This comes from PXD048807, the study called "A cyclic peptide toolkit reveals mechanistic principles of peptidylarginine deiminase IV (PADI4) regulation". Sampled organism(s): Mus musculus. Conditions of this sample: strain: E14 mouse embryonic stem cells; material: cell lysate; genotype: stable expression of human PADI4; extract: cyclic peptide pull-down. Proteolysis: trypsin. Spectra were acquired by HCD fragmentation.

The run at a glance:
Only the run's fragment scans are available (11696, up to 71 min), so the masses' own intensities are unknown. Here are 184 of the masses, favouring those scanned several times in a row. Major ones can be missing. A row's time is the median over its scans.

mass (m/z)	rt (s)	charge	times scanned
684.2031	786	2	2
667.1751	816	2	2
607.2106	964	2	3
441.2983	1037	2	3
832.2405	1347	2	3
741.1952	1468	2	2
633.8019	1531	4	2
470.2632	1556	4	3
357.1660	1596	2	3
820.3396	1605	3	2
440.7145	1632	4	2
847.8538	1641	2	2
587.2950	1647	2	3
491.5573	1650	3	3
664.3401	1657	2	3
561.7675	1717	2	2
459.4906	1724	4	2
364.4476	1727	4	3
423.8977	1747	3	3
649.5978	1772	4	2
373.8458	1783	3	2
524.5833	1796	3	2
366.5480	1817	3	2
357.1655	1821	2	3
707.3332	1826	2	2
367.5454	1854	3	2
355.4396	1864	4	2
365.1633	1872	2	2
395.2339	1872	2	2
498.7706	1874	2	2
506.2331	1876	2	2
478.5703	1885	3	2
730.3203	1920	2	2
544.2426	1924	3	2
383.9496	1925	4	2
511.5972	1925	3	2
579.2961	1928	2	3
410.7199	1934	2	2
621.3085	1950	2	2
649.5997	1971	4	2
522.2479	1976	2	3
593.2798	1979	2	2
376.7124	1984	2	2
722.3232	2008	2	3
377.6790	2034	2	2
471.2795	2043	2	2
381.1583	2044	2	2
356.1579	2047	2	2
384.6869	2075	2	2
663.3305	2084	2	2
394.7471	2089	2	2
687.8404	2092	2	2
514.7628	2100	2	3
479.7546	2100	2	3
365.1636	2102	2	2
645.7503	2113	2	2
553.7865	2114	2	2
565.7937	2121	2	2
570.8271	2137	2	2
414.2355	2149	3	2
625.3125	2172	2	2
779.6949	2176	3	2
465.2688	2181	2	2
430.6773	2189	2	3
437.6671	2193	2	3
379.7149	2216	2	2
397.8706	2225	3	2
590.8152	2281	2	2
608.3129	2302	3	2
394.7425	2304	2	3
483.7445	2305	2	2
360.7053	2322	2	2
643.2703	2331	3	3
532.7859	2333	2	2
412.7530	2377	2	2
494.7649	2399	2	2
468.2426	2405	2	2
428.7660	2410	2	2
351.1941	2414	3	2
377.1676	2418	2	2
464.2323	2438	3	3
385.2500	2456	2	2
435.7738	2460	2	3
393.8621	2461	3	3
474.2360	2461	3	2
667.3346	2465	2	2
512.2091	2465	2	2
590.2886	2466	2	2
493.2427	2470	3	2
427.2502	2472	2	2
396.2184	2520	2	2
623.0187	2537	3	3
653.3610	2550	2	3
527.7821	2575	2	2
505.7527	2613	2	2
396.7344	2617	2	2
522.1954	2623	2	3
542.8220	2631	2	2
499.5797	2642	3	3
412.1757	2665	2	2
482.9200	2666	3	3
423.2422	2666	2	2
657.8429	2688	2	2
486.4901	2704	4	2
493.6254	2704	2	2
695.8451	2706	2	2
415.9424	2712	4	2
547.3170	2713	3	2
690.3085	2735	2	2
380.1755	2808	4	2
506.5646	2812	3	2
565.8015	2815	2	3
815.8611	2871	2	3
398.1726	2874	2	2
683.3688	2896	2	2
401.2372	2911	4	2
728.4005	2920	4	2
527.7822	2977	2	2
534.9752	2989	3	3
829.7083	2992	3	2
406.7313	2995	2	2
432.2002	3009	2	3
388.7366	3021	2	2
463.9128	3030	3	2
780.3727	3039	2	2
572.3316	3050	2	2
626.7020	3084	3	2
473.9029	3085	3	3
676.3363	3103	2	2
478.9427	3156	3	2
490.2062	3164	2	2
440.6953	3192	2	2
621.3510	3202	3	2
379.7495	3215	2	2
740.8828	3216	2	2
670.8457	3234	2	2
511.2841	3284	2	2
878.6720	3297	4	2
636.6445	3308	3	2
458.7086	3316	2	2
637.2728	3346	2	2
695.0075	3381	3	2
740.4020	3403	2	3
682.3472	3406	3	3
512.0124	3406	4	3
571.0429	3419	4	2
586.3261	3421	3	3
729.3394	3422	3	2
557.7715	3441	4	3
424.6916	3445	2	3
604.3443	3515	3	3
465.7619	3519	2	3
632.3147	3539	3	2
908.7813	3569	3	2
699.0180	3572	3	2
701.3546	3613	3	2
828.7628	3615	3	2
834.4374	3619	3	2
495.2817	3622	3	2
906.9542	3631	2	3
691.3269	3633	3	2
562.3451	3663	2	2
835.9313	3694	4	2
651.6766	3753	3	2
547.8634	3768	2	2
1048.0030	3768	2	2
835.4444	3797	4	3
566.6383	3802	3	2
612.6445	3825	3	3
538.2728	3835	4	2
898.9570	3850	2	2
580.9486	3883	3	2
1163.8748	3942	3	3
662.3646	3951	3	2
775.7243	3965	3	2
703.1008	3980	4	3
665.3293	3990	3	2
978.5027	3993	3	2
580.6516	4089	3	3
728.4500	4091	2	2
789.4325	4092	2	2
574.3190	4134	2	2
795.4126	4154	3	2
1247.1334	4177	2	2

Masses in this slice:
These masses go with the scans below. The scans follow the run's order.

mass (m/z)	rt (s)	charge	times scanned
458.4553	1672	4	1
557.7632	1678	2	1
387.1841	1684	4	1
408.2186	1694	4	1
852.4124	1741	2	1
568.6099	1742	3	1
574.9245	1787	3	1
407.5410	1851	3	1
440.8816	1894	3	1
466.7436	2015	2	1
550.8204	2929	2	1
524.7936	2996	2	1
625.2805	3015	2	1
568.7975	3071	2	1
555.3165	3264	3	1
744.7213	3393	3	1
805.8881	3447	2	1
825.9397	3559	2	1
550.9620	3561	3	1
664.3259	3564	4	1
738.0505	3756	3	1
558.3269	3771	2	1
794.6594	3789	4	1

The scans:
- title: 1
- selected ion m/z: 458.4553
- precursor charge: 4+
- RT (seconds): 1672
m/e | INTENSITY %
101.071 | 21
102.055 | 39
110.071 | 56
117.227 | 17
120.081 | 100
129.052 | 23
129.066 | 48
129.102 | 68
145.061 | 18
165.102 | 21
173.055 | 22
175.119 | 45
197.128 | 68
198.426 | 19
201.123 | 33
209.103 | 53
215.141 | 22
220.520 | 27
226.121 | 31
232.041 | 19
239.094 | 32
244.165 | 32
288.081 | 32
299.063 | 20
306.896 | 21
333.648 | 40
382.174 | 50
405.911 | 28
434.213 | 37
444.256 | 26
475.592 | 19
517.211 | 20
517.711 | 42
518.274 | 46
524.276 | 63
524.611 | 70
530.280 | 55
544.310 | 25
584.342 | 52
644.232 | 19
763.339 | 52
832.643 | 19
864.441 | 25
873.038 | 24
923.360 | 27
Peptide: AHPGAQAFQC[Carbamidomethyl]PHC[Carbamidomethyl]GHR
P(correct): 90%
Alternatives: none found
Fragment assignments:
| m/z | ion |
|---|---|
| 101.071 | imm Q |
| 110.071 | imm H |
| 120.081 | imm F |
| 175.119 | y1 |
| 209.103 | b2 |
| 333.648 | y5++ |
| 382.174 | y6++ |
| 434.213 | b5 |
| 517.711 | y8-NH3++ |
| 763.339 | y6 |

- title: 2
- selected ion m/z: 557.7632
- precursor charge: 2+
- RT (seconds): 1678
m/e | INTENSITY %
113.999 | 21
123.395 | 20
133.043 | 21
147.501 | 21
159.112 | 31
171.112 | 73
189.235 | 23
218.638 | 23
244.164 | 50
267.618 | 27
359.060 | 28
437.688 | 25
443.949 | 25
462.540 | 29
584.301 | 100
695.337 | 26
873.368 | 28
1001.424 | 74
Peptide: IGAC[Carbamidomethyl]EPNEPK
P(correct): 99%
Alternatives: none found
Fragment assignments:
| m/z | ion |
|---|---|
| 133.043 | imm C(cam) |
| 171.112 | b2 |
| 244.164 | y2 |
| 584.301 | y5 |
| 695.337 | y6-H2O |
| 873.368 | y7 |
| 1001.424 | y9 |

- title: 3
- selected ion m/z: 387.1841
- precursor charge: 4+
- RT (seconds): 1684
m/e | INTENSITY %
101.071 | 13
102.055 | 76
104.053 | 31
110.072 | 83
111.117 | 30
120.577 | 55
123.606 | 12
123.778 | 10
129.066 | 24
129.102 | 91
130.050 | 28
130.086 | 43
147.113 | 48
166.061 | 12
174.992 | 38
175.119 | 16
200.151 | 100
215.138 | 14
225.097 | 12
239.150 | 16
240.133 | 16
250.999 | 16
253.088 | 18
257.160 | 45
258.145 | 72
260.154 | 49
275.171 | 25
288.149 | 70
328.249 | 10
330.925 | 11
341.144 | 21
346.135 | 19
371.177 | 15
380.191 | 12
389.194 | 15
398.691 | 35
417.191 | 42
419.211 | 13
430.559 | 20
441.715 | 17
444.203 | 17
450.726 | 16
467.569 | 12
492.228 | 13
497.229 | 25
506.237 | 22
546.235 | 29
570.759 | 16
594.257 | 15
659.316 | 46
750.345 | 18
Peptide: RMEELHSQEMQK
P(correct): 99%
Alternatives: none found
Fragment assignments:
| m/z | ion |
|---|---|
| 101.071 | imm Q |
| 102.055 | imm E |
| 104.053 | imm M |
| 110.072 | imm H |
| 129.102 | y1-H2O |
| 130.086 | y1-NH3 |
| 147.113 | y1 |
| 225.097 | int HS |
| 257.160 | y2-H2O |
| 258.145 | y2-NH3 |
| 260.154 | a2 |
| 275.171 | y2 |
| 288.149 | b2 |
| 380.191 | int ELH |
| 389.194 | a3 |
| 398.691 | b6++ |
| 417.191 | b3 |
| 444.203 | y7++ |
| 497.229 | b8-H2O++ |
| 506.237 | b8++ |
| 546.235 | b4 |
| 570.759 | b9++ |
| 659.316 | b5 |
| 750.345 | y6 |

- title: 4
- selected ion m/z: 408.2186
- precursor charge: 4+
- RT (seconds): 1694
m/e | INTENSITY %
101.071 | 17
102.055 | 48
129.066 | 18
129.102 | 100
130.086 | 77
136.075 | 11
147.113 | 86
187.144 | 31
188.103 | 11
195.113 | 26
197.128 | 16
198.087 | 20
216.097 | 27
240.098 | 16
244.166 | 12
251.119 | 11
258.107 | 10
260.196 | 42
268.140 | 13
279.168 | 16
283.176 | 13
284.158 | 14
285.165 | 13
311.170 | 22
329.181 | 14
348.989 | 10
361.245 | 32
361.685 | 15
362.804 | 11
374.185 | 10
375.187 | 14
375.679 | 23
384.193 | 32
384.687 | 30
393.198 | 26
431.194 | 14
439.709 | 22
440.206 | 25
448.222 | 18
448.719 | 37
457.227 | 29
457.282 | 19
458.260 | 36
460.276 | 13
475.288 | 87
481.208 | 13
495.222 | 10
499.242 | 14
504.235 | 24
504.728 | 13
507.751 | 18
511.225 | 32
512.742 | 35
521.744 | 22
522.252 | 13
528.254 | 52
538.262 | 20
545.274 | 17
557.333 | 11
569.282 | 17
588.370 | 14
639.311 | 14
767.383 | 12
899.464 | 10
Peptide: QRNEKEQELNTLK
P(correct): 99%
Alternatives: none found
Fragment assignments:
| m/z | ion |
|---|---|
| 101.071 | a1 |
| 102.055 | imm E |
| 129.102 | y1-H2O |
| 130.086 | y1-NH3 |
| 147.113 | y1 |
| 188.103 | int NT-CO |
| 198.087 | int NT-H2O |
| 216.097 | int NT |
| 240.098 | int EQ-H2O |
| 258.107 | int EQ |
| 260.196 | y2 |
| 268.140 | b2-NH3 |
| 285.165 | b2 |
| 311.170 | int LNT-H2O |
| 329.181 | int LNT |
| 361.245 | y3 |
| 384.193 | b6-H2O++ |
| 384.687 | b6-NH3++ |
| 393.198 | b6++ |
| 448.222 | b7-H2O++ |
| 448.719 | b7-NH3++ |
| 457.227 | b7++ |
| 457.282 | y4-H2O |
| 458.260 | y4-NH3 |
| 475.288 | y4 |
| 511.225 | b4-NH3 |
| 512.742 | b8-H2O++ |
| 521.744 | b8++ |
| 528.254 | b4 |
| 569.282 | b9-H2O++ |
| 588.370 | y5 |
| 639.311 | b5-NH3 |
| 767.383 | b6-H2O |

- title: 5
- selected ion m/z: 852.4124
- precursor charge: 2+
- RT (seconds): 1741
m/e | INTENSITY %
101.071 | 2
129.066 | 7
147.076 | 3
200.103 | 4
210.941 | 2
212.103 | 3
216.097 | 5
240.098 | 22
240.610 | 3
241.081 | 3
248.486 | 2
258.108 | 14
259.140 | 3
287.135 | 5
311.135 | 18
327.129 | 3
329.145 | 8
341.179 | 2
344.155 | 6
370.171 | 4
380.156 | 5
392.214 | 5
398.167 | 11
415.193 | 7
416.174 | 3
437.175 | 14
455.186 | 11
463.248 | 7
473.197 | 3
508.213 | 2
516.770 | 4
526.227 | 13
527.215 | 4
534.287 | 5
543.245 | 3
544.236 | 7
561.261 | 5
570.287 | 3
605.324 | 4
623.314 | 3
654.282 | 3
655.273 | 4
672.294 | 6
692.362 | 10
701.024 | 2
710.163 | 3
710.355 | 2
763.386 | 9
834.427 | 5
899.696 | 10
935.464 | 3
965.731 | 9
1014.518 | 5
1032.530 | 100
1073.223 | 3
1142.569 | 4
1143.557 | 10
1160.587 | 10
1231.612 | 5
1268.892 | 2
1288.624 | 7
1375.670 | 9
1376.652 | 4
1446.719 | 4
Peptide: EQASGAQPTAASAAASSAK
P(correct): 99%
Alternatives: none found
Fragment assignments:
| m/z | ion |
|---|---|
| 101.071 | imm Q |
| 129.066 | int GA |
| 200.103 | int QA |
| 216.097 | int ASG |
| 240.098 | b2-H2O |
| 241.081 | b2-NH3 |
| 258.108 | b2 |
| 287.135 | int QAS |
| 311.135 | b3-H2O |
| 329.145 | b3 |
| 341.179 | int PTAA |
| 344.155 | int QASG |
| 392.214 | y4 |
| 398.167 | b4-H2O |
| 416.174 | b4 |
| 455.186 | b5-H2O |
| 463.248 | y5 |
| 473.197 | b5 |
| 516.770 | y12++ |
| 526.227 | b6-H2O |
| 527.215 | b6-NH3 |
| 534.287 | y6 |
| 544.236 | b6 |
| 605.324 | y7 |
| 654.282 | b7-H2O |
| 655.273 | b7-NH3 |
| 672.294 | b7 |
| 692.362 | y8 |
| 763.386 | y9 |
| 834.427 | y10 |
| 935.464 | y11 |
| 1014.518 | y12-H2O |
| 1032.530 | y12 |
| 1142.569 | y13-H2O |
| 1143.557 | y13-NH3 |
| 1160.587 | y13 |
| 1231.612 | y14 |
| 1288.624 | y15 |
| 1375.670 | y16 |
| 1446.719 | y17 |

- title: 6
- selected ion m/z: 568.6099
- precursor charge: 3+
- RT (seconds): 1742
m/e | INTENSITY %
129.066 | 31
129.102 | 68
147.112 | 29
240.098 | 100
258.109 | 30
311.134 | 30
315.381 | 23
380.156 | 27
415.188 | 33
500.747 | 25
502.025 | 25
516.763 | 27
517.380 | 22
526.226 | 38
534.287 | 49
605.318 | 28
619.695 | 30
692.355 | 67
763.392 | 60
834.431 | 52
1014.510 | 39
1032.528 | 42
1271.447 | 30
Same neutral mass as scan 5, in a different charge state and at about the same time. The peaks in common include that scan's b2, y6, y7, y8, y9, y10, y12 and y12++.
Peptide: EQASGAQPTAASAAASSAK
P(correct): 90%
Alternatives: none found
Fragment assignments:
| m/z | ion |
|---|---|
| 129.066 | int GA |
| 129.102 | y1-H2O |
| 147.112 | y1 |
| 240.098 | b2-H2O |
| 258.109 | b2 |
| 311.134 | b3-H2O |
| 516.763 | y12++ |
| 526.226 | b6-H2O |
| 534.287 | y6 |
| 605.318 | y7 |
| 692.355 | y8 |
| 763.392 | y9 |
| 834.431 | y10 |
| 1014.510 | y12-H2O |
| 1032.528 | y12 |

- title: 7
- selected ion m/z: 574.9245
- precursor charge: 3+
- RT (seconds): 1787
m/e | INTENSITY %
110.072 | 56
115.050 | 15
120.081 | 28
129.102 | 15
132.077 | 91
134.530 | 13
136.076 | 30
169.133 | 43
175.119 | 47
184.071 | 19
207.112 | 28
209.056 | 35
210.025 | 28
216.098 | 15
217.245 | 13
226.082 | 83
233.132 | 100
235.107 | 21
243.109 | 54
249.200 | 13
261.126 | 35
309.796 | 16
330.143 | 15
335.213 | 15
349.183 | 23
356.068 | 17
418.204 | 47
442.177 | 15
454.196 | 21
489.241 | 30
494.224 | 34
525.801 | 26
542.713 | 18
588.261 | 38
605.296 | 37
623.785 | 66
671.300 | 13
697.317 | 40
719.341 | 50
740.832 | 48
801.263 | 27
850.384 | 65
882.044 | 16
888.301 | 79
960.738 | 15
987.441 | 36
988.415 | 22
Peptide: NQSFASTHMNQQSSR
P(correct): 99%
Alternatives: none found
Fragment assignments:
| m/z | ion |
|---|---|
| 110.072 | imm H |
| 120.081 | imm F |
| 175.119 | y1 |
| 207.112 | int SF-CO |
| 216.098 | int QS |
| 226.082 | b2-NH3 |
| 235.107 | int SF |
| 243.109 | b2 |
| 330.143 | b3 |
| 349.183 | y3 |
| 494.224 | y8++ |
| 588.261 | y10++ |
| 605.296 | y5 |
| 623.785 | y11++ |
| 697.317 | y12++ |
| 719.341 | y6 |
| 740.832 | y13++ |
| 850.384 | y7 |
| 987.441 | y8 |

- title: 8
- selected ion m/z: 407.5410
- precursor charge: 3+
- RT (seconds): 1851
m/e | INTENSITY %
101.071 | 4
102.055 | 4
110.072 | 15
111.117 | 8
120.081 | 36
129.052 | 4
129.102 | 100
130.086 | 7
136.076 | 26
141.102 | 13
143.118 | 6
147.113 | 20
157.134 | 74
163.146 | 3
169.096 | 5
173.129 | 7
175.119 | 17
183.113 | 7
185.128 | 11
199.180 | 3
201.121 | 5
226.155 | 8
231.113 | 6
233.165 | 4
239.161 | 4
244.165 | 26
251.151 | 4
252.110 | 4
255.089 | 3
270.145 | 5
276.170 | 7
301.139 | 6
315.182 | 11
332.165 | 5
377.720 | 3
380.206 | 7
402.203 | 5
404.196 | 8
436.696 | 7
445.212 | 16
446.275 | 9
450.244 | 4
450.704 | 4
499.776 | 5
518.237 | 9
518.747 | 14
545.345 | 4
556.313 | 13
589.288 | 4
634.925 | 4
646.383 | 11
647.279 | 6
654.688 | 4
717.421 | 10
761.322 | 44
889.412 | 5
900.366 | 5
Peptide: ALFKNENC[Carbamidomethyl]PK
P(correct): 99%
Alternatives: none found
Fragment assignments:
| m/z | ion |
|---|---|
| 102.055 | imm E |
| 120.081 | imm F |
| 129.102 | y1-H2O |
| 130.086 | y1-NH3 |
| 147.113 | y1 |
| 157.134 | a2 |
| 185.128 | b2 |
| 226.155 | y2-H2O |
| 244.165 | y2 |
| 276.170 | int FK |
| 404.196 | y3 |
| 436.696 | y7-NH3++ |
| 445.212 | y7++ |
| 518.237 | y4 |
| 518.747 | y8++ |
| 647.279 | y5 |
| 761.322 | y6 |
| 889.412 | y7 |

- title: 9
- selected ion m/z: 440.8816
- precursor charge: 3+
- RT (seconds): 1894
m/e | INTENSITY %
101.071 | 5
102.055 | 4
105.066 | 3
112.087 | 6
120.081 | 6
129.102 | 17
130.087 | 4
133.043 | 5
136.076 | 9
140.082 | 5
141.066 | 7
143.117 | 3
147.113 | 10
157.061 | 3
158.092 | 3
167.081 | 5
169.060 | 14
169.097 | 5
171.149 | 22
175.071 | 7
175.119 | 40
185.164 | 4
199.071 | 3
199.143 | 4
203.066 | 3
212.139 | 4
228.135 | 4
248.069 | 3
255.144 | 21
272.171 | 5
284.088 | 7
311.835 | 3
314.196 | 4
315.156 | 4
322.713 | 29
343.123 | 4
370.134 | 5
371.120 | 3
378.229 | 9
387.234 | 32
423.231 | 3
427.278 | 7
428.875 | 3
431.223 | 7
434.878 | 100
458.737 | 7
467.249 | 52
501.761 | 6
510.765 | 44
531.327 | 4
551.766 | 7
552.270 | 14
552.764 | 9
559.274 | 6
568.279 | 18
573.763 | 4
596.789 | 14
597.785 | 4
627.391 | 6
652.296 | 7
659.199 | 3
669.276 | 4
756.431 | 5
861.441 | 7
Peptide: QGDSC[Carbamidomethyl]ESIIRR
P(correct): 99%
Alternatives: none found
Fragment assignments:
| m/z | ion |
|---|---|
| 101.071 | a1 |
| 102.055 | imm E |
| 112.087 | imm R-NH3 |
| 133.043 | imm C(cam) |
| 158.092 | a2 |
| 169.060 | b2-NH3 |
| 175.071 | int DS-CO |
| 175.119 | y1 |
| 203.066 | int DS |
| 248.069 | int SC[Carbamidomethyl] |
| 284.088 | b3-NH3 |
| 314.196 | y2-NH3 |
| 322.713 | y5++ |
| 370.134 | b4-H2O |
| 371.120 | b4-NH3 |
| 378.229 | y6-H2O++ |
| 387.234 | y6++ |
| 427.278 | y3-NH3 |
| 434.878 | precursor-H2O+++ |
| 458.737 | y7-NH3++ |
| 467.249 | y7++ |
| 501.761 | y8-H2O++ |
| 510.765 | y8++ |
| 559.274 | y9-H2O++ |
| 568.279 | y9++ |
| 573.763 | b10++ |
| 596.789 | y10++ |
| 627.391 | y5-NH3 |
| 756.431 | y6-NH3 |

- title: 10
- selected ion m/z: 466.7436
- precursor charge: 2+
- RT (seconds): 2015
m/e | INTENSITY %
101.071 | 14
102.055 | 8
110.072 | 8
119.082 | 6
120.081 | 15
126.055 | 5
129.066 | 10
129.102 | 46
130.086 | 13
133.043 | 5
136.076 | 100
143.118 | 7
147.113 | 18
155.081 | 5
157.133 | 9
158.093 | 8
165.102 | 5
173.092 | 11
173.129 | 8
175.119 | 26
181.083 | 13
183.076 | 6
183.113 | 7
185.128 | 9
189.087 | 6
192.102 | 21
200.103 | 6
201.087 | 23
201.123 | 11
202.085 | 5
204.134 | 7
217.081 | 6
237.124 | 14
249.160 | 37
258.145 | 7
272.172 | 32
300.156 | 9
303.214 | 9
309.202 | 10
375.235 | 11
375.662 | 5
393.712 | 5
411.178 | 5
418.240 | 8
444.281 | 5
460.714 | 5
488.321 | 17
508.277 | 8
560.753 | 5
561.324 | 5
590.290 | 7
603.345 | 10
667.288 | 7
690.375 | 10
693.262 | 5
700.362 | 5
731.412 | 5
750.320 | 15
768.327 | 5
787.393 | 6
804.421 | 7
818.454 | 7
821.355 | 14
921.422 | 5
Peptide: GANSDISLR
P(correct): 99%
Alternatives: none found
Fragment assignments:
| m/z | ion |
|---|---|
| 101.071 | a2 |
| 129.066 | b2 |
| 158.093 | y1-NH3 |
| 175.119 | y1 |
| 375.235 | y3 |
| 393.712 | y7-H2O++ |
| 488.321 | y4 |
| 603.345 | y5 |
| 690.375 | y6 |
| 787.393 | y7-NH3 |
| 804.421 | y7 |
Probable co-eluting peptide: YLAEVAC[Carbamidomethyl]GDDRK (3+, m/z 466.22): y1 147.113, y2 303.214, y3 418.240, y5 590.290, y6 750.320, y7 821.355

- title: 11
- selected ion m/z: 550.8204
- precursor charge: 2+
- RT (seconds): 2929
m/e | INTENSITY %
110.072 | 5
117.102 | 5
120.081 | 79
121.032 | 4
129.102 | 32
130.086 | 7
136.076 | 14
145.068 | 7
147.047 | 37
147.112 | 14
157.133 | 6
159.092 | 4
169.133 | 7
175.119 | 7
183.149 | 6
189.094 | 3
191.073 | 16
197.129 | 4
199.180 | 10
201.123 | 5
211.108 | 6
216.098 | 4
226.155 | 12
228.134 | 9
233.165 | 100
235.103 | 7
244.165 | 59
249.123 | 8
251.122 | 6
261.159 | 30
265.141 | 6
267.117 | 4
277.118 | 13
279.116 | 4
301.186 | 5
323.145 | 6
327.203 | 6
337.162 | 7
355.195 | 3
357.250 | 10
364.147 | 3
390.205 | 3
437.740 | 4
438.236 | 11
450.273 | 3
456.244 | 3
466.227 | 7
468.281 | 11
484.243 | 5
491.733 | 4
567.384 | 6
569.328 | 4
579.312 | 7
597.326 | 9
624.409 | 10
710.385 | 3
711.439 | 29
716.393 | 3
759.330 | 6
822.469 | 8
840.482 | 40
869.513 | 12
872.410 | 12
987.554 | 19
Peptide: IFESGPILPK
P(correct): 99%
Alternatives: none found
Fragment assignments:
| m/z | ion |
|---|---|
| 120.081 | imm F |
| 129.102 | y1-H2O |
| 130.086 | y1-NH3 |
| 147.112 | y1 |
| 226.155 | y2-H2O |
| 233.165 | a2 |
| 244.165 | y2 |
| 249.123 | int FE-CO |
| 261.159 | b2 |
| 277.118 | int FE |
| 355.195 | int SGPI |
| 357.250 | y3 |
| 364.147 | int FES |
| 390.205 | b3 |
| 567.384 | y5 |
| 624.409 | y6 |
| 711.439 | y7 |
| 822.469 | y8-H2O |
| 840.482 | y8 |
| 987.554 | y9 |

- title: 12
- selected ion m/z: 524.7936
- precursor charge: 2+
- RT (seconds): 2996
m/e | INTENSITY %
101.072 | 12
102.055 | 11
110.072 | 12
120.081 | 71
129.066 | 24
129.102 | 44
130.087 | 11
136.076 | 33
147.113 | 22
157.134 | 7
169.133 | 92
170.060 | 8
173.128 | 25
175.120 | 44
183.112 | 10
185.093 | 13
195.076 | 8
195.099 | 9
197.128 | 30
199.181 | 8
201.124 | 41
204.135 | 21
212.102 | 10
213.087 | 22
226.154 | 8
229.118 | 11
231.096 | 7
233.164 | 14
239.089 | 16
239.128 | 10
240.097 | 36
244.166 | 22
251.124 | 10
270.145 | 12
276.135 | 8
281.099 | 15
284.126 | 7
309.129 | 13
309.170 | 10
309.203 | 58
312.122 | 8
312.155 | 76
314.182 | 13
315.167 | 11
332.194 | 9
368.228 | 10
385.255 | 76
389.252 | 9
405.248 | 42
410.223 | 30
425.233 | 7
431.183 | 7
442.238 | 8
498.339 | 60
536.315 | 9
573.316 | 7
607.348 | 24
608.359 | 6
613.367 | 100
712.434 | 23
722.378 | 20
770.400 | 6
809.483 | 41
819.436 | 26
Peptide: [Gln->pyro-Glu]-QQPVDIPLR
P(correct): 99%
Alternatives: none found
Fragment assignments:
| m/z | ion |
|---|---|
| 101.072 | imm Q |
| 175.120 | y1 |
| 212.102 | a2 |
| 240.097 | b2 |
| 312.155 | int PVD |
| 368.228 | y3-NH3 |
| 385.255 | y3 |
| 405.248 | y7++ |
| 498.339 | y4 |
| 613.367 | y5 |
| 712.434 | y6 |
| 809.483 | y7 |

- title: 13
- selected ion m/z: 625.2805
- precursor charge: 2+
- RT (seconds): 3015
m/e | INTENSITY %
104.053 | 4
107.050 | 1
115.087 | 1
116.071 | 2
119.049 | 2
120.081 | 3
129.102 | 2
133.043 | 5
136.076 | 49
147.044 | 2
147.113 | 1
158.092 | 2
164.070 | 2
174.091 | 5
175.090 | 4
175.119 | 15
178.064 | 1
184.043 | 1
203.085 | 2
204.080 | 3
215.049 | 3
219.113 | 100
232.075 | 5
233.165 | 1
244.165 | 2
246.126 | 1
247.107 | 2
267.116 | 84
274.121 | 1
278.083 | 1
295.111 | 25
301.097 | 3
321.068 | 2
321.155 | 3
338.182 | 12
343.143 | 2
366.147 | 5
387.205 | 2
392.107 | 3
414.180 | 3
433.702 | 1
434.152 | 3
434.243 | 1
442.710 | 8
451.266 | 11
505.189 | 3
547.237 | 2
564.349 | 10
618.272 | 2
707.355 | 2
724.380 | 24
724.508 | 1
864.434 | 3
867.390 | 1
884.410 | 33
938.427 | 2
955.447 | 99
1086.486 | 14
Peptide: YMAC[Carbamidomethyl]C[Carbamidomethyl]LLYR
P(correct): 99%
Alternatives: none found
Fragment assignments:
| m/z | ion |
|---|---|
| 104.053 | imm M |
| 133.043 | imm C(cam) |
| 136.076 | imm Y |
| 158.092 | y1-NH3 |
| 175.090 | int MA-CO |
| 175.119 | y1 |
| 203.085 | int MA |
| 204.080 | int AC[Carbamidomethyl]-CO |
| 232.075 | int AC[Carbamidomethyl] |
| 246.126 | int C[Carbamidomethyl]L-CO |
| 267.116 | a2 |
| 274.121 | int C[Carbamidomethyl]L |
| 295.111 | b2 |
| 321.068 | int C[Carbamidomethyl]C[Carbamidomethyl] |
| 321.155 | y2-NH3 |
| 338.182 | y2 |
| 366.147 | b3 |
| 387.205 | int C[Carbamidomethyl]LL |
| 392.107 | int AC[Carbamidomethyl]C[Carbamidomethyl] |
| 434.152 | int C[Carbamidomethyl]C[Carbamidomethyl]L |
| 434.243 | y3-NH3 |
| 442.710 | y6++ |
| 451.266 | y3 |
| 505.189 | int AC[Carbamidomethyl]C[Carbamidomethyl]L |
| 547.237 | int C[Carbamidomethyl]C[Carbamidomethyl]LL |
| 564.349 | y4 |
| 707.355 | y5-NH3 |
| 724.380 | y5 |
| 867.390 | y6-NH3 |
| 884.410 | y6 |
| 938.427 | y7-NH3 |
| 955.447 | y7 |
| 1086.486 | y8 |

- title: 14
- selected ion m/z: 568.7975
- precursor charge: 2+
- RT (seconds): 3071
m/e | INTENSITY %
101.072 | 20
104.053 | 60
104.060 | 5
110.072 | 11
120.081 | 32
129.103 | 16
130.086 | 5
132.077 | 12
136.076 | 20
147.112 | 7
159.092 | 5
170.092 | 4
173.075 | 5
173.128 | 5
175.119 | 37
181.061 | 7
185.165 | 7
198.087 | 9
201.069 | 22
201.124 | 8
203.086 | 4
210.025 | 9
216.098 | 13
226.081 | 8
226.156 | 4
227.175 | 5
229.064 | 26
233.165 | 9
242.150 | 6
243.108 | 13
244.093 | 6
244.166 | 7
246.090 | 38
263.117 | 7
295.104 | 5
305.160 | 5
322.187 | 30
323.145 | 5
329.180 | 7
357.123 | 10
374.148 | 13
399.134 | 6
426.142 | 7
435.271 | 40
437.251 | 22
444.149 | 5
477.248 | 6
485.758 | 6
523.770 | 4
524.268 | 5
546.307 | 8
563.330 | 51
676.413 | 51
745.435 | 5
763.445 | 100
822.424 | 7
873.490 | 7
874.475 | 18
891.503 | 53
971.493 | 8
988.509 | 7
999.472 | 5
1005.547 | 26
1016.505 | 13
Peptide: MNQSLQLFR
P(correct): 99%
Alternatives: none found
Fragment assignments:
| m/z | ion |
|---|---|
| 101.072 | imm Q |
| 104.053 | imm M |
| 120.081 | imm F |
| 173.128 | int SL-CO |
| 175.119 | y1 |
| 198.087 | int QS-H2O |
| 201.124 | int SL |
| 216.098 | int QS |
| 229.064 | b2-NH3 |
| 242.150 | int LQ |
| 243.108 | int NQ |
| 246.090 | b2 |
| 305.160 | y2-NH3 |
| 322.187 | y2 |
| 329.180 | int QSL |
| 357.123 | b3-NH3 |
| 374.148 | b3 |
| 435.271 | y3 |
| 437.251 | y7-H2O++ |
| 546.307 | y4-NH3 |
| 563.330 | y4 |
| 676.413 | y5 |
| 745.435 | y6-H2O |
| 763.445 | y6 |
| 873.490 | y7-H2O |
| 874.475 | y7-NH3 |
| 891.503 | y7 |
| 1005.547 | y8 |

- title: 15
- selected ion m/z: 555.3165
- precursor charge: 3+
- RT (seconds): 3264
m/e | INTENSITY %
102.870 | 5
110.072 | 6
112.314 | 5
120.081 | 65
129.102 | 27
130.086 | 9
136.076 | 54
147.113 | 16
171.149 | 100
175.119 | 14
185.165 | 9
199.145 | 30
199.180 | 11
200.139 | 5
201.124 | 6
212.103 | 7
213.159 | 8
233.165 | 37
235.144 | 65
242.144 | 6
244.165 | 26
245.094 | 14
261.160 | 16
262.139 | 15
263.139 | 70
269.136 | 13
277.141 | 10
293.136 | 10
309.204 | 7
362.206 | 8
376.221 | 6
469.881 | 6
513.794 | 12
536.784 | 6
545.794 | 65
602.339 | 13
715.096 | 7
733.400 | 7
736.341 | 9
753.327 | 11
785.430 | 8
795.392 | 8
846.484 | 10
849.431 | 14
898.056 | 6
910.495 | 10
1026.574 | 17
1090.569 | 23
Peptide: VVYVLPM[Oxidation]LTIKEDK
P(correct): 99%
Alternatives: none found
Fragment assignments:
| m/z | ion |
|---|---|
| 129.102 | y1-H2O |
| 130.086 | y1-NH3 |
| 136.076 | imm Y |
| 147.113 | y1 |
| 171.149 | a2 |
| 199.145 | b2 |
| 262.139 | y2 |
| 362.206 | b3 |
| 376.221 | int YVL |
| 513.794 | y9-CH4SO++ |
| 536.784 | y9-H2O++ |
| 545.794 | y9++ |
| 602.339 | y10++ |
| 733.400 | y6 |
| 846.484 | y7 |
| 1090.569 | y9 |

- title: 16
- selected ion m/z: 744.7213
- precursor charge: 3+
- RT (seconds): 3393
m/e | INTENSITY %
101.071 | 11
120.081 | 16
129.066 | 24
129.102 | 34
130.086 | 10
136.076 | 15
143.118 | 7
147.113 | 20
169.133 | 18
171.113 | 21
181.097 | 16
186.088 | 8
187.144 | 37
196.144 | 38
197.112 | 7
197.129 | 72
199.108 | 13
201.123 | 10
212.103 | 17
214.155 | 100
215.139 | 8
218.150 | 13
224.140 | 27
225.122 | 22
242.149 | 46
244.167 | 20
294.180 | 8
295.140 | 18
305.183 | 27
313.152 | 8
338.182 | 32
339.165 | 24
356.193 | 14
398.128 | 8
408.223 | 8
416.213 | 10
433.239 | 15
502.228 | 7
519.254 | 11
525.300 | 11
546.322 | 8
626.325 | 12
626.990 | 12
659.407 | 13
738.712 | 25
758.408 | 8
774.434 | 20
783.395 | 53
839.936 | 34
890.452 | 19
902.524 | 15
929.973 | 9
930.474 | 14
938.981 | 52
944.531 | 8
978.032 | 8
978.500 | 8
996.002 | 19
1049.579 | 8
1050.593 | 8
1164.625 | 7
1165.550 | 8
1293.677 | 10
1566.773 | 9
Peptide: QINPTLGSQEDFKDLLQSAK
P(correct): 99%
Alternatives: none found
Fragment assignments:
| m/z | ion |
|---|---|
| 101.071 | a1 |
| 120.081 | imm F |
| 129.102 | y1-H2O |
| 130.086 | y1-NH3 |
| 143.118 | int LG-CO |
| 147.113 | y1 |
| 171.113 | int LG |
| 181.097 | int PT-H2O |
| 187.144 | int TL-CO |
| 197.129 | int TL-H2O |
| 199.108 | int PT |
| 201.123 | y2-NH3 |
| 212.103 | int NP |
| 214.155 | a2 |
| 215.139 | int TL |
| 218.150 | y2 |
| 224.140 | b2-H2O |
| 225.122 | b2-NH3 |
| 242.149 | b2 |
| 295.140 | int NPT-H2O |
| 305.183 | y3 |
| 313.152 | int NPT |
| 338.182 | b3-H2O |
| 339.165 | b3-NH3 |
| 356.193 | b3 |
| 416.213 | y4-NH3 |
| 433.239 | y4 |
| 525.300 | y9++ |
| 546.322 | y5 |
| 626.325 | y17+++ |
| 659.407 | y6 |
| 738.712 | precursor-H2O+++ |
| 774.434 | y7 |
| 783.395 | y14++ |
| 839.936 | y15++ |
| 890.452 | y16++ |
| 902.524 | y8 |
| 929.973 | y17-H2O++ |
| 930.474 | y17-NH3++ |
| 938.981 | y17++ |
| 996.002 | y18++ |
| 1049.579 | y9 |
| 1164.625 | y10 |
| 1165.550 | b11-H2O |
| 1293.677 | y11 |

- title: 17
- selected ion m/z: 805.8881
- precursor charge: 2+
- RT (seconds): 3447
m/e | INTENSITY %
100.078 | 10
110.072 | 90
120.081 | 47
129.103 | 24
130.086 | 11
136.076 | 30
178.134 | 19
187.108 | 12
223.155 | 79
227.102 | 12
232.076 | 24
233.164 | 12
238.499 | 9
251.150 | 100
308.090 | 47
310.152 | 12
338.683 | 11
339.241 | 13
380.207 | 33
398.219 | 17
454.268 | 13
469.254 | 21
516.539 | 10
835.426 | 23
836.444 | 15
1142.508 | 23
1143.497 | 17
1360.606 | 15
Peptide: HLFAPLKDYFAC[Carbamidomethyl]E
P(correct): 90%
Alternatives: none found
Fragment assignments:
| m/z | ion |
|---|---|
| 110.072 | imm H |
| 120.081 | imm F |
| 136.076 | imm Y |
| 223.155 | a2 |
| 232.076 | int AC[Carbamidomethyl] |
| 251.150 | b2 |
| 308.090 | y2 |
| 339.241 | int PLK |
| 380.207 | b3-H2O |
| 398.219 | b3 |
| 454.268 | int PLKD |
| 469.254 | b4 |
| 1142.508 | y9 |
| 1360.606 | y11 |

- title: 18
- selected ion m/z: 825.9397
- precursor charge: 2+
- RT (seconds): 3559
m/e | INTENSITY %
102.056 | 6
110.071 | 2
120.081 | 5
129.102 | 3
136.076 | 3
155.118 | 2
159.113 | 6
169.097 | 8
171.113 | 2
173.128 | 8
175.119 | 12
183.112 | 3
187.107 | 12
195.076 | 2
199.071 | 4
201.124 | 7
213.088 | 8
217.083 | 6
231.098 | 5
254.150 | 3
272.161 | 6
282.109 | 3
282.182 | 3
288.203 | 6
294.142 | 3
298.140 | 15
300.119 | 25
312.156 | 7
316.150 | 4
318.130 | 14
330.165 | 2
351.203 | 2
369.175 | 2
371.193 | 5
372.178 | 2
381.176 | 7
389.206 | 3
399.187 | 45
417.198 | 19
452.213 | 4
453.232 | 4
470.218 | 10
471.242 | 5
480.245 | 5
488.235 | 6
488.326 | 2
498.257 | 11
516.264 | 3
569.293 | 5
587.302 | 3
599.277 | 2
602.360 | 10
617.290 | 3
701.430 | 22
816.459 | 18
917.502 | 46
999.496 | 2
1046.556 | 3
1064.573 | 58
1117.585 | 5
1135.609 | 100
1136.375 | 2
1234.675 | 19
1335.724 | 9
Peptide: VSETVAFTDVNSILR
P(correct): 99%
Alternatives: none found
Fragment assignments:
| m/z | ion |
|---|---|
| 102.056 | imm E |
| 120.081 | imm F |
| 159.113 | a2 |
| 169.097 | b2-H2O |
| 171.113 | int VA |
| 173.128 | int TV-CO |
| 175.119 | y1 |
| 183.112 | int TV-H2O |
| 187.107 | b2 |
| 199.071 | int SE-H2O |
| 201.124 | int TV |
| 213.088 | int ET-H2O |
| 217.083 | int SE |
| 231.098 | int ET |
| 254.150 | int TVA-H2O |
| 272.161 | int TVA |
| 288.203 | y2 |
| 298.140 | b3-H2O |
| 300.119 | int SET-H2O |
| 312.156 | int ETV-H2O |
| 316.150 | b3 |
| 318.130 | int SET |
| 330.165 | int ETV |
| 389.206 | a4 |
| 399.187 | b4-H2O |
| 417.198 | b4 |
| 498.257 | b5-H2O |
| 516.264 | b5 |
| 569.293 | b6-H2O |
| 587.302 | b6 |
| 602.360 | y5 |
| 701.430 | y6 |
| 816.459 | y7 |
| 917.502 | y8 |
| 1046.556 | y9-H2O |
| 1064.573 | y9 |
| 1135.609 | y10 |
| 1234.675 | y11 |
| 1335.724 | y12 |

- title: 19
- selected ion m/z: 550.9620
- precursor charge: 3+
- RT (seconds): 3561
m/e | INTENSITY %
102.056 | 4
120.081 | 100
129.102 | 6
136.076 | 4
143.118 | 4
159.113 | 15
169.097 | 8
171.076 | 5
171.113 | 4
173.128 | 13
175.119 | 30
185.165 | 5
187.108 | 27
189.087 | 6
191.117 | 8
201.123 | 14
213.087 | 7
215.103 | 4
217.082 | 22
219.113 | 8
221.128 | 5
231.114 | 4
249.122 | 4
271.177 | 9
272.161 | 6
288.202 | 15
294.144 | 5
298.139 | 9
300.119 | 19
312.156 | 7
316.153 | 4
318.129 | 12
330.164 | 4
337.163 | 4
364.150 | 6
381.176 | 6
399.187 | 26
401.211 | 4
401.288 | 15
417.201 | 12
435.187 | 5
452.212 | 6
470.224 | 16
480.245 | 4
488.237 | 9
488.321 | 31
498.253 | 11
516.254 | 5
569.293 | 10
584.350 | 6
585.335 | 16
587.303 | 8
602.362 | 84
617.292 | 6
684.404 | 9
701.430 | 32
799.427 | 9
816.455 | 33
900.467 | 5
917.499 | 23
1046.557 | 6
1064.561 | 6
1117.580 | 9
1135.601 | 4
The same neutral mass as scan 18, in a different charge state and at about the same time. Shared peaks include that scan's y1, y2, y5, y6, y7, y8, y9 and y10.
Peptide: VSETVAFTDVNSILR
P(correct): 99%
Alternatives: none found
Fragment assignments:
| m/z | ion |
|---|---|
| 102.056 | imm E |
| 120.081 | imm F |
| 143.118 | int VA-CO |
| 159.113 | a2 |
| 169.097 | b2-H2O |
| 171.113 | int VA |
| 173.128 | int TV-CO |
| 175.119 | y1 |
| 187.108 | b2 |
| 189.087 | int SE-CO |
| 191.117 | int AF-CO |
| 201.123 | int TV |
| 215.103 | int DV |
| 217.082 | int SE |
| 219.113 | int AF |
| 221.128 | int FT-CO |
| 231.114 | int FT-H2O |
| 249.122 | int FT |
| 271.177 | y2-NH3 |
| 272.161 | int TVA |
| 288.202 | y2 |
| 298.139 | b3-H2O |
| 300.119 | int SET-H2O |
| 312.156 | int ETV-H2O |
| 316.153 | b3 |
| 318.129 | int SET |
| 330.164 | int ETV |
| 364.150 | int FTD |
| 399.187 | b4-H2O |
| 401.288 | y3 |
| 417.201 | b4 |
| 435.187 | int AFTD |
| 488.321 | y4 |
| 498.253 | b5-H2O |
| 569.293 | b6-H2O |
| 584.350 | y5-H2O |
| 585.335 | y5-NH3 |
| 587.303 | b6 |
| 602.362 | y5 |
| 684.404 | y6-NH3 |
| 701.430 | y6 |
| 799.427 | y7-NH3 |
| 816.455 | y7 |
| 900.467 | y8-NH3 |
| 917.499 | y8 |
| 1046.557 | y9-H2O |
| 1064.561 | y9 |
| 1117.580 | y10-H2O |
| 1135.601 | y10 |

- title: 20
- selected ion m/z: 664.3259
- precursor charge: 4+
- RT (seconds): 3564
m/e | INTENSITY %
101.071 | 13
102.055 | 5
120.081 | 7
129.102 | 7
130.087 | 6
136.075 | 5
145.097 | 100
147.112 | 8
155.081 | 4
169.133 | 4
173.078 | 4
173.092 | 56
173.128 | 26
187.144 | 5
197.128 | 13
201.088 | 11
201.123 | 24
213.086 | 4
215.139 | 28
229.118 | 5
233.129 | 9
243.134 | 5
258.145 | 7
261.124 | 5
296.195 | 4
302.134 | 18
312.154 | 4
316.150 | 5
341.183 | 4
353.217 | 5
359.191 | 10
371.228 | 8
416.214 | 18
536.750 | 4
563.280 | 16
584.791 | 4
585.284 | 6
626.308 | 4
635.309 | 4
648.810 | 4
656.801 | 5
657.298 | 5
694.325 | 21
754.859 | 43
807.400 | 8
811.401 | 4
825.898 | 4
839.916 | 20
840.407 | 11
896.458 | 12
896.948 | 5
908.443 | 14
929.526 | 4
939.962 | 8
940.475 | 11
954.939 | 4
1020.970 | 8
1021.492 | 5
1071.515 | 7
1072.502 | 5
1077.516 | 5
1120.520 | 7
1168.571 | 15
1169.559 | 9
Peptide: TAELSLDQFHDKTPYTIMFGPDK
P(correct): 99%
Alternatives: none found
Fragment assignments:
| m/z | ion |
|---|---|
| 101.071 | imm Q |
| 102.055 | imm E |
| 120.081 | imm F |
| 129.102 | y1-H2O |
| 130.087 | y1-NH3 |
| 136.075 | imm Y |
| 145.097 | a2 |
| 147.112 | y1 |
| 155.081 | b2-H2O |
| 173.092 | b2 |
| 173.128 | int LS-CO |
| 187.144 | int TI-CO |
| 197.128 | int TI-H2O |
| 201.088 | int AE |
| 201.123 | int LS |
| 213.086 | int PD |
| 215.139 | int TI |
| 229.118 | int LD |
| 233.129 | int PY-CO |
| 243.134 | int EL |
| 261.124 | int PY |
| 302.134 | b3 |
| 316.150 | int SLD |
| 341.183 | y3-H2O |
| 359.191 | y3 |
| 416.214 | y4 |
| 563.280 | y5 |
| 584.791 | y10++ |
| 626.308 | y11-H2O++ |
| 635.309 | y11++ |
| 694.325 | y6 |
| 807.400 | y7 |
| 840.407 | b8-H2O |
| 908.443 | y8 |
| 1071.515 | y9 |
| 1120.520 | y19++ |
| 1168.571 | y10 |

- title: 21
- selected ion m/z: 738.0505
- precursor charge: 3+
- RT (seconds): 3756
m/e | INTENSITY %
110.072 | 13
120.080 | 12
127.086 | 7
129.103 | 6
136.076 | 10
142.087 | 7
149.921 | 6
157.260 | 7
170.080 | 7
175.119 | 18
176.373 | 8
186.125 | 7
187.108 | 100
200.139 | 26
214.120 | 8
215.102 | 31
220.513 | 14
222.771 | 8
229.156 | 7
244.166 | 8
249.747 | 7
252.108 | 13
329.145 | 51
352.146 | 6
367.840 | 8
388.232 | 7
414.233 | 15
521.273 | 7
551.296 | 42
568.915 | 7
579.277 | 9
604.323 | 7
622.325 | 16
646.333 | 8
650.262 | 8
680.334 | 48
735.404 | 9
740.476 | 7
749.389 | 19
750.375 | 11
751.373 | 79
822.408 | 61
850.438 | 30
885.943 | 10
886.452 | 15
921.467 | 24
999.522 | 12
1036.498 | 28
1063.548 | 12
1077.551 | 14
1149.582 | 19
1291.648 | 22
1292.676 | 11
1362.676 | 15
Peptide: DVNITGLHNVLDVAAEYNVR
P(correct): 99%
Alternatives: none found
Fragment assignments:
| m/z | ion |
|---|---|
| 110.072 | imm H |
| 136.076 | imm Y |
| 175.119 | y1 |
| 186.125 | int VN-CO |
| 187.108 | a2 |
| 214.120 | int VN |
| 215.102 | b2 |
| 252.108 | int HN |
| 329.145 | b3 |
| 388.232 | y3 |
| 551.296 | y4 |
| 646.333 | b12++ |
| 680.334 | y5 |
| 750.375 | y13++ |
| 751.373 | y6 |
| 822.408 | y7 |
| 850.438 | b8 |
| 885.943 | y16++ |
| 886.452 | y16++ isotope |
| 921.467 | y8 |
| 999.522 | y18++ |
| 1036.498 | y9 |
| 1063.548 | b10 |
| 1149.582 | y10 |
| 1291.648 | b12 |
| 1362.676 | y12 |

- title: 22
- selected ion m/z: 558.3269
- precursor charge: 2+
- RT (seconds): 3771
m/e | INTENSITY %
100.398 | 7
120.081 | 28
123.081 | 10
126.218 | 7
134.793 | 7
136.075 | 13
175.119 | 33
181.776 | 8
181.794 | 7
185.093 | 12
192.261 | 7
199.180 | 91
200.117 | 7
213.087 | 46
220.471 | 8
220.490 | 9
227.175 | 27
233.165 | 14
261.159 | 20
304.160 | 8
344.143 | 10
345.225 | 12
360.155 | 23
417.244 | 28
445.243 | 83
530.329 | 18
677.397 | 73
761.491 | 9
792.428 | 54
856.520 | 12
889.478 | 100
Peptide: LLPDFLLER
P(correct): 99%
Alternatives: none found
Fragment assignments:
| m/z | ion |
|---|---|
| 120.081 | imm F |
| 175.119 | y1 |
| 185.093 | int PD-CO |
| 199.180 | a2 |
| 213.087 | int PD |
| 227.175 | b2 |
| 233.165 | int FL-CO |
| 261.159 | int FL |
| 304.160 | y2 |
| 360.155 | int PDF |
| 417.244 | y3 |
| 445.243 | y7++ |
| 530.329 | y4 |
| 677.397 | y5 |
| 792.428 | y6 |
| 889.478 | y7 |

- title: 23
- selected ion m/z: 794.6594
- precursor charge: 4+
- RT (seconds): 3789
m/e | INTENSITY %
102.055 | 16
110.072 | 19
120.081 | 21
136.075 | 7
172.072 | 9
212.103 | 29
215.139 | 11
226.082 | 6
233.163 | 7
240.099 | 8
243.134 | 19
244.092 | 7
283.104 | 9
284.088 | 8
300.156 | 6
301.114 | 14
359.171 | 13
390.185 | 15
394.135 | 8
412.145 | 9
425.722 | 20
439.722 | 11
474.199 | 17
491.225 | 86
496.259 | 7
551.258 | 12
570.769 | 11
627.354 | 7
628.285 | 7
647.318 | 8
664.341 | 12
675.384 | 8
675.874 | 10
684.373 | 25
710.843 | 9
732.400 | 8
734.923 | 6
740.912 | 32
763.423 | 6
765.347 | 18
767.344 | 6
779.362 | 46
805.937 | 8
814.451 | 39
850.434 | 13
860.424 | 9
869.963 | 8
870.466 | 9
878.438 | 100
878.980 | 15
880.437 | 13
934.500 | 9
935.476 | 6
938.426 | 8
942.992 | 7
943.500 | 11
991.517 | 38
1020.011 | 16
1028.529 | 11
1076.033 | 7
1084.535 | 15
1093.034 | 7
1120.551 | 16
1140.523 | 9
Peptide: LASLYQPDLASRPWTQDIEGASVKELC[Carbamidomethyl]K
P(correct): 30%
Alternatives: none found
Fragment assignments:
| m/z | ion |
|---|---|
| 136.075 | imm Y |
| 496.259 | y9++ |
| 850.434 | b15++ |
| 934.500 | y8 |
| 991.517 | y9 |
| 1020.011 | b18-NH3++ |
| 1028.529 | b18++ |
| 1084.535 | b19-NH3++ |
| 1093.034 | b19++ |
| 1120.551 | y10 |

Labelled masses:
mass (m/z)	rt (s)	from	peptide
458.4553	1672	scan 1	AHPGAQAFQC[Carbamidomethyl]PHC[Carbamidomethyl]GHR
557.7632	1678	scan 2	IGAC[Carbamidomethyl]EPNEPK
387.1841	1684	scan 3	RMEELHSQEMQK
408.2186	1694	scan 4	QRNEKEQELNTLK
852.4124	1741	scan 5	EQASGAQPTAASAAASSAK
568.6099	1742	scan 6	EQASGAQPTAASAAASSAK
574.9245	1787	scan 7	NQSFASTHMNQQSSR
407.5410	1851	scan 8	ALFKNENC[Carbamidomethyl]PK
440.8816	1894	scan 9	QGDSC[Carbamidomethyl]ESIIRR
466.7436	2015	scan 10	GANSDISLR
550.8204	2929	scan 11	IFESGPILPK
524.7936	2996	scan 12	[Gln->pyro-Glu]-QQPVDIPLR
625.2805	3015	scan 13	YMAC[Carbamidomethyl]C[Carbamidomethyl]LLYR
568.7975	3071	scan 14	MNQSLQLFR
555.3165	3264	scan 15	VVYVLPM[Oxidation]LTIKEDK
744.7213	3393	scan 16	QINPTLGSQEDFKDLLQSAK
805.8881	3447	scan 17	HLFAPLKDYFAC[Carbamidomethyl]E
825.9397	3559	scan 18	VSETVAFTDVNSILR
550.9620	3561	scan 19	VSETVAFTDVNSILR
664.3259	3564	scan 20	TAELSLDQFHDKTPYTIMFGPDK
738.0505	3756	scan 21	DVNITGLHNVLDVAAEYNVR
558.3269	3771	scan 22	LLPDFLLER
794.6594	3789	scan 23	LASLYQPDLASRPWTQDIEGASVKELC[Carbamidomethyl]K (only a guess)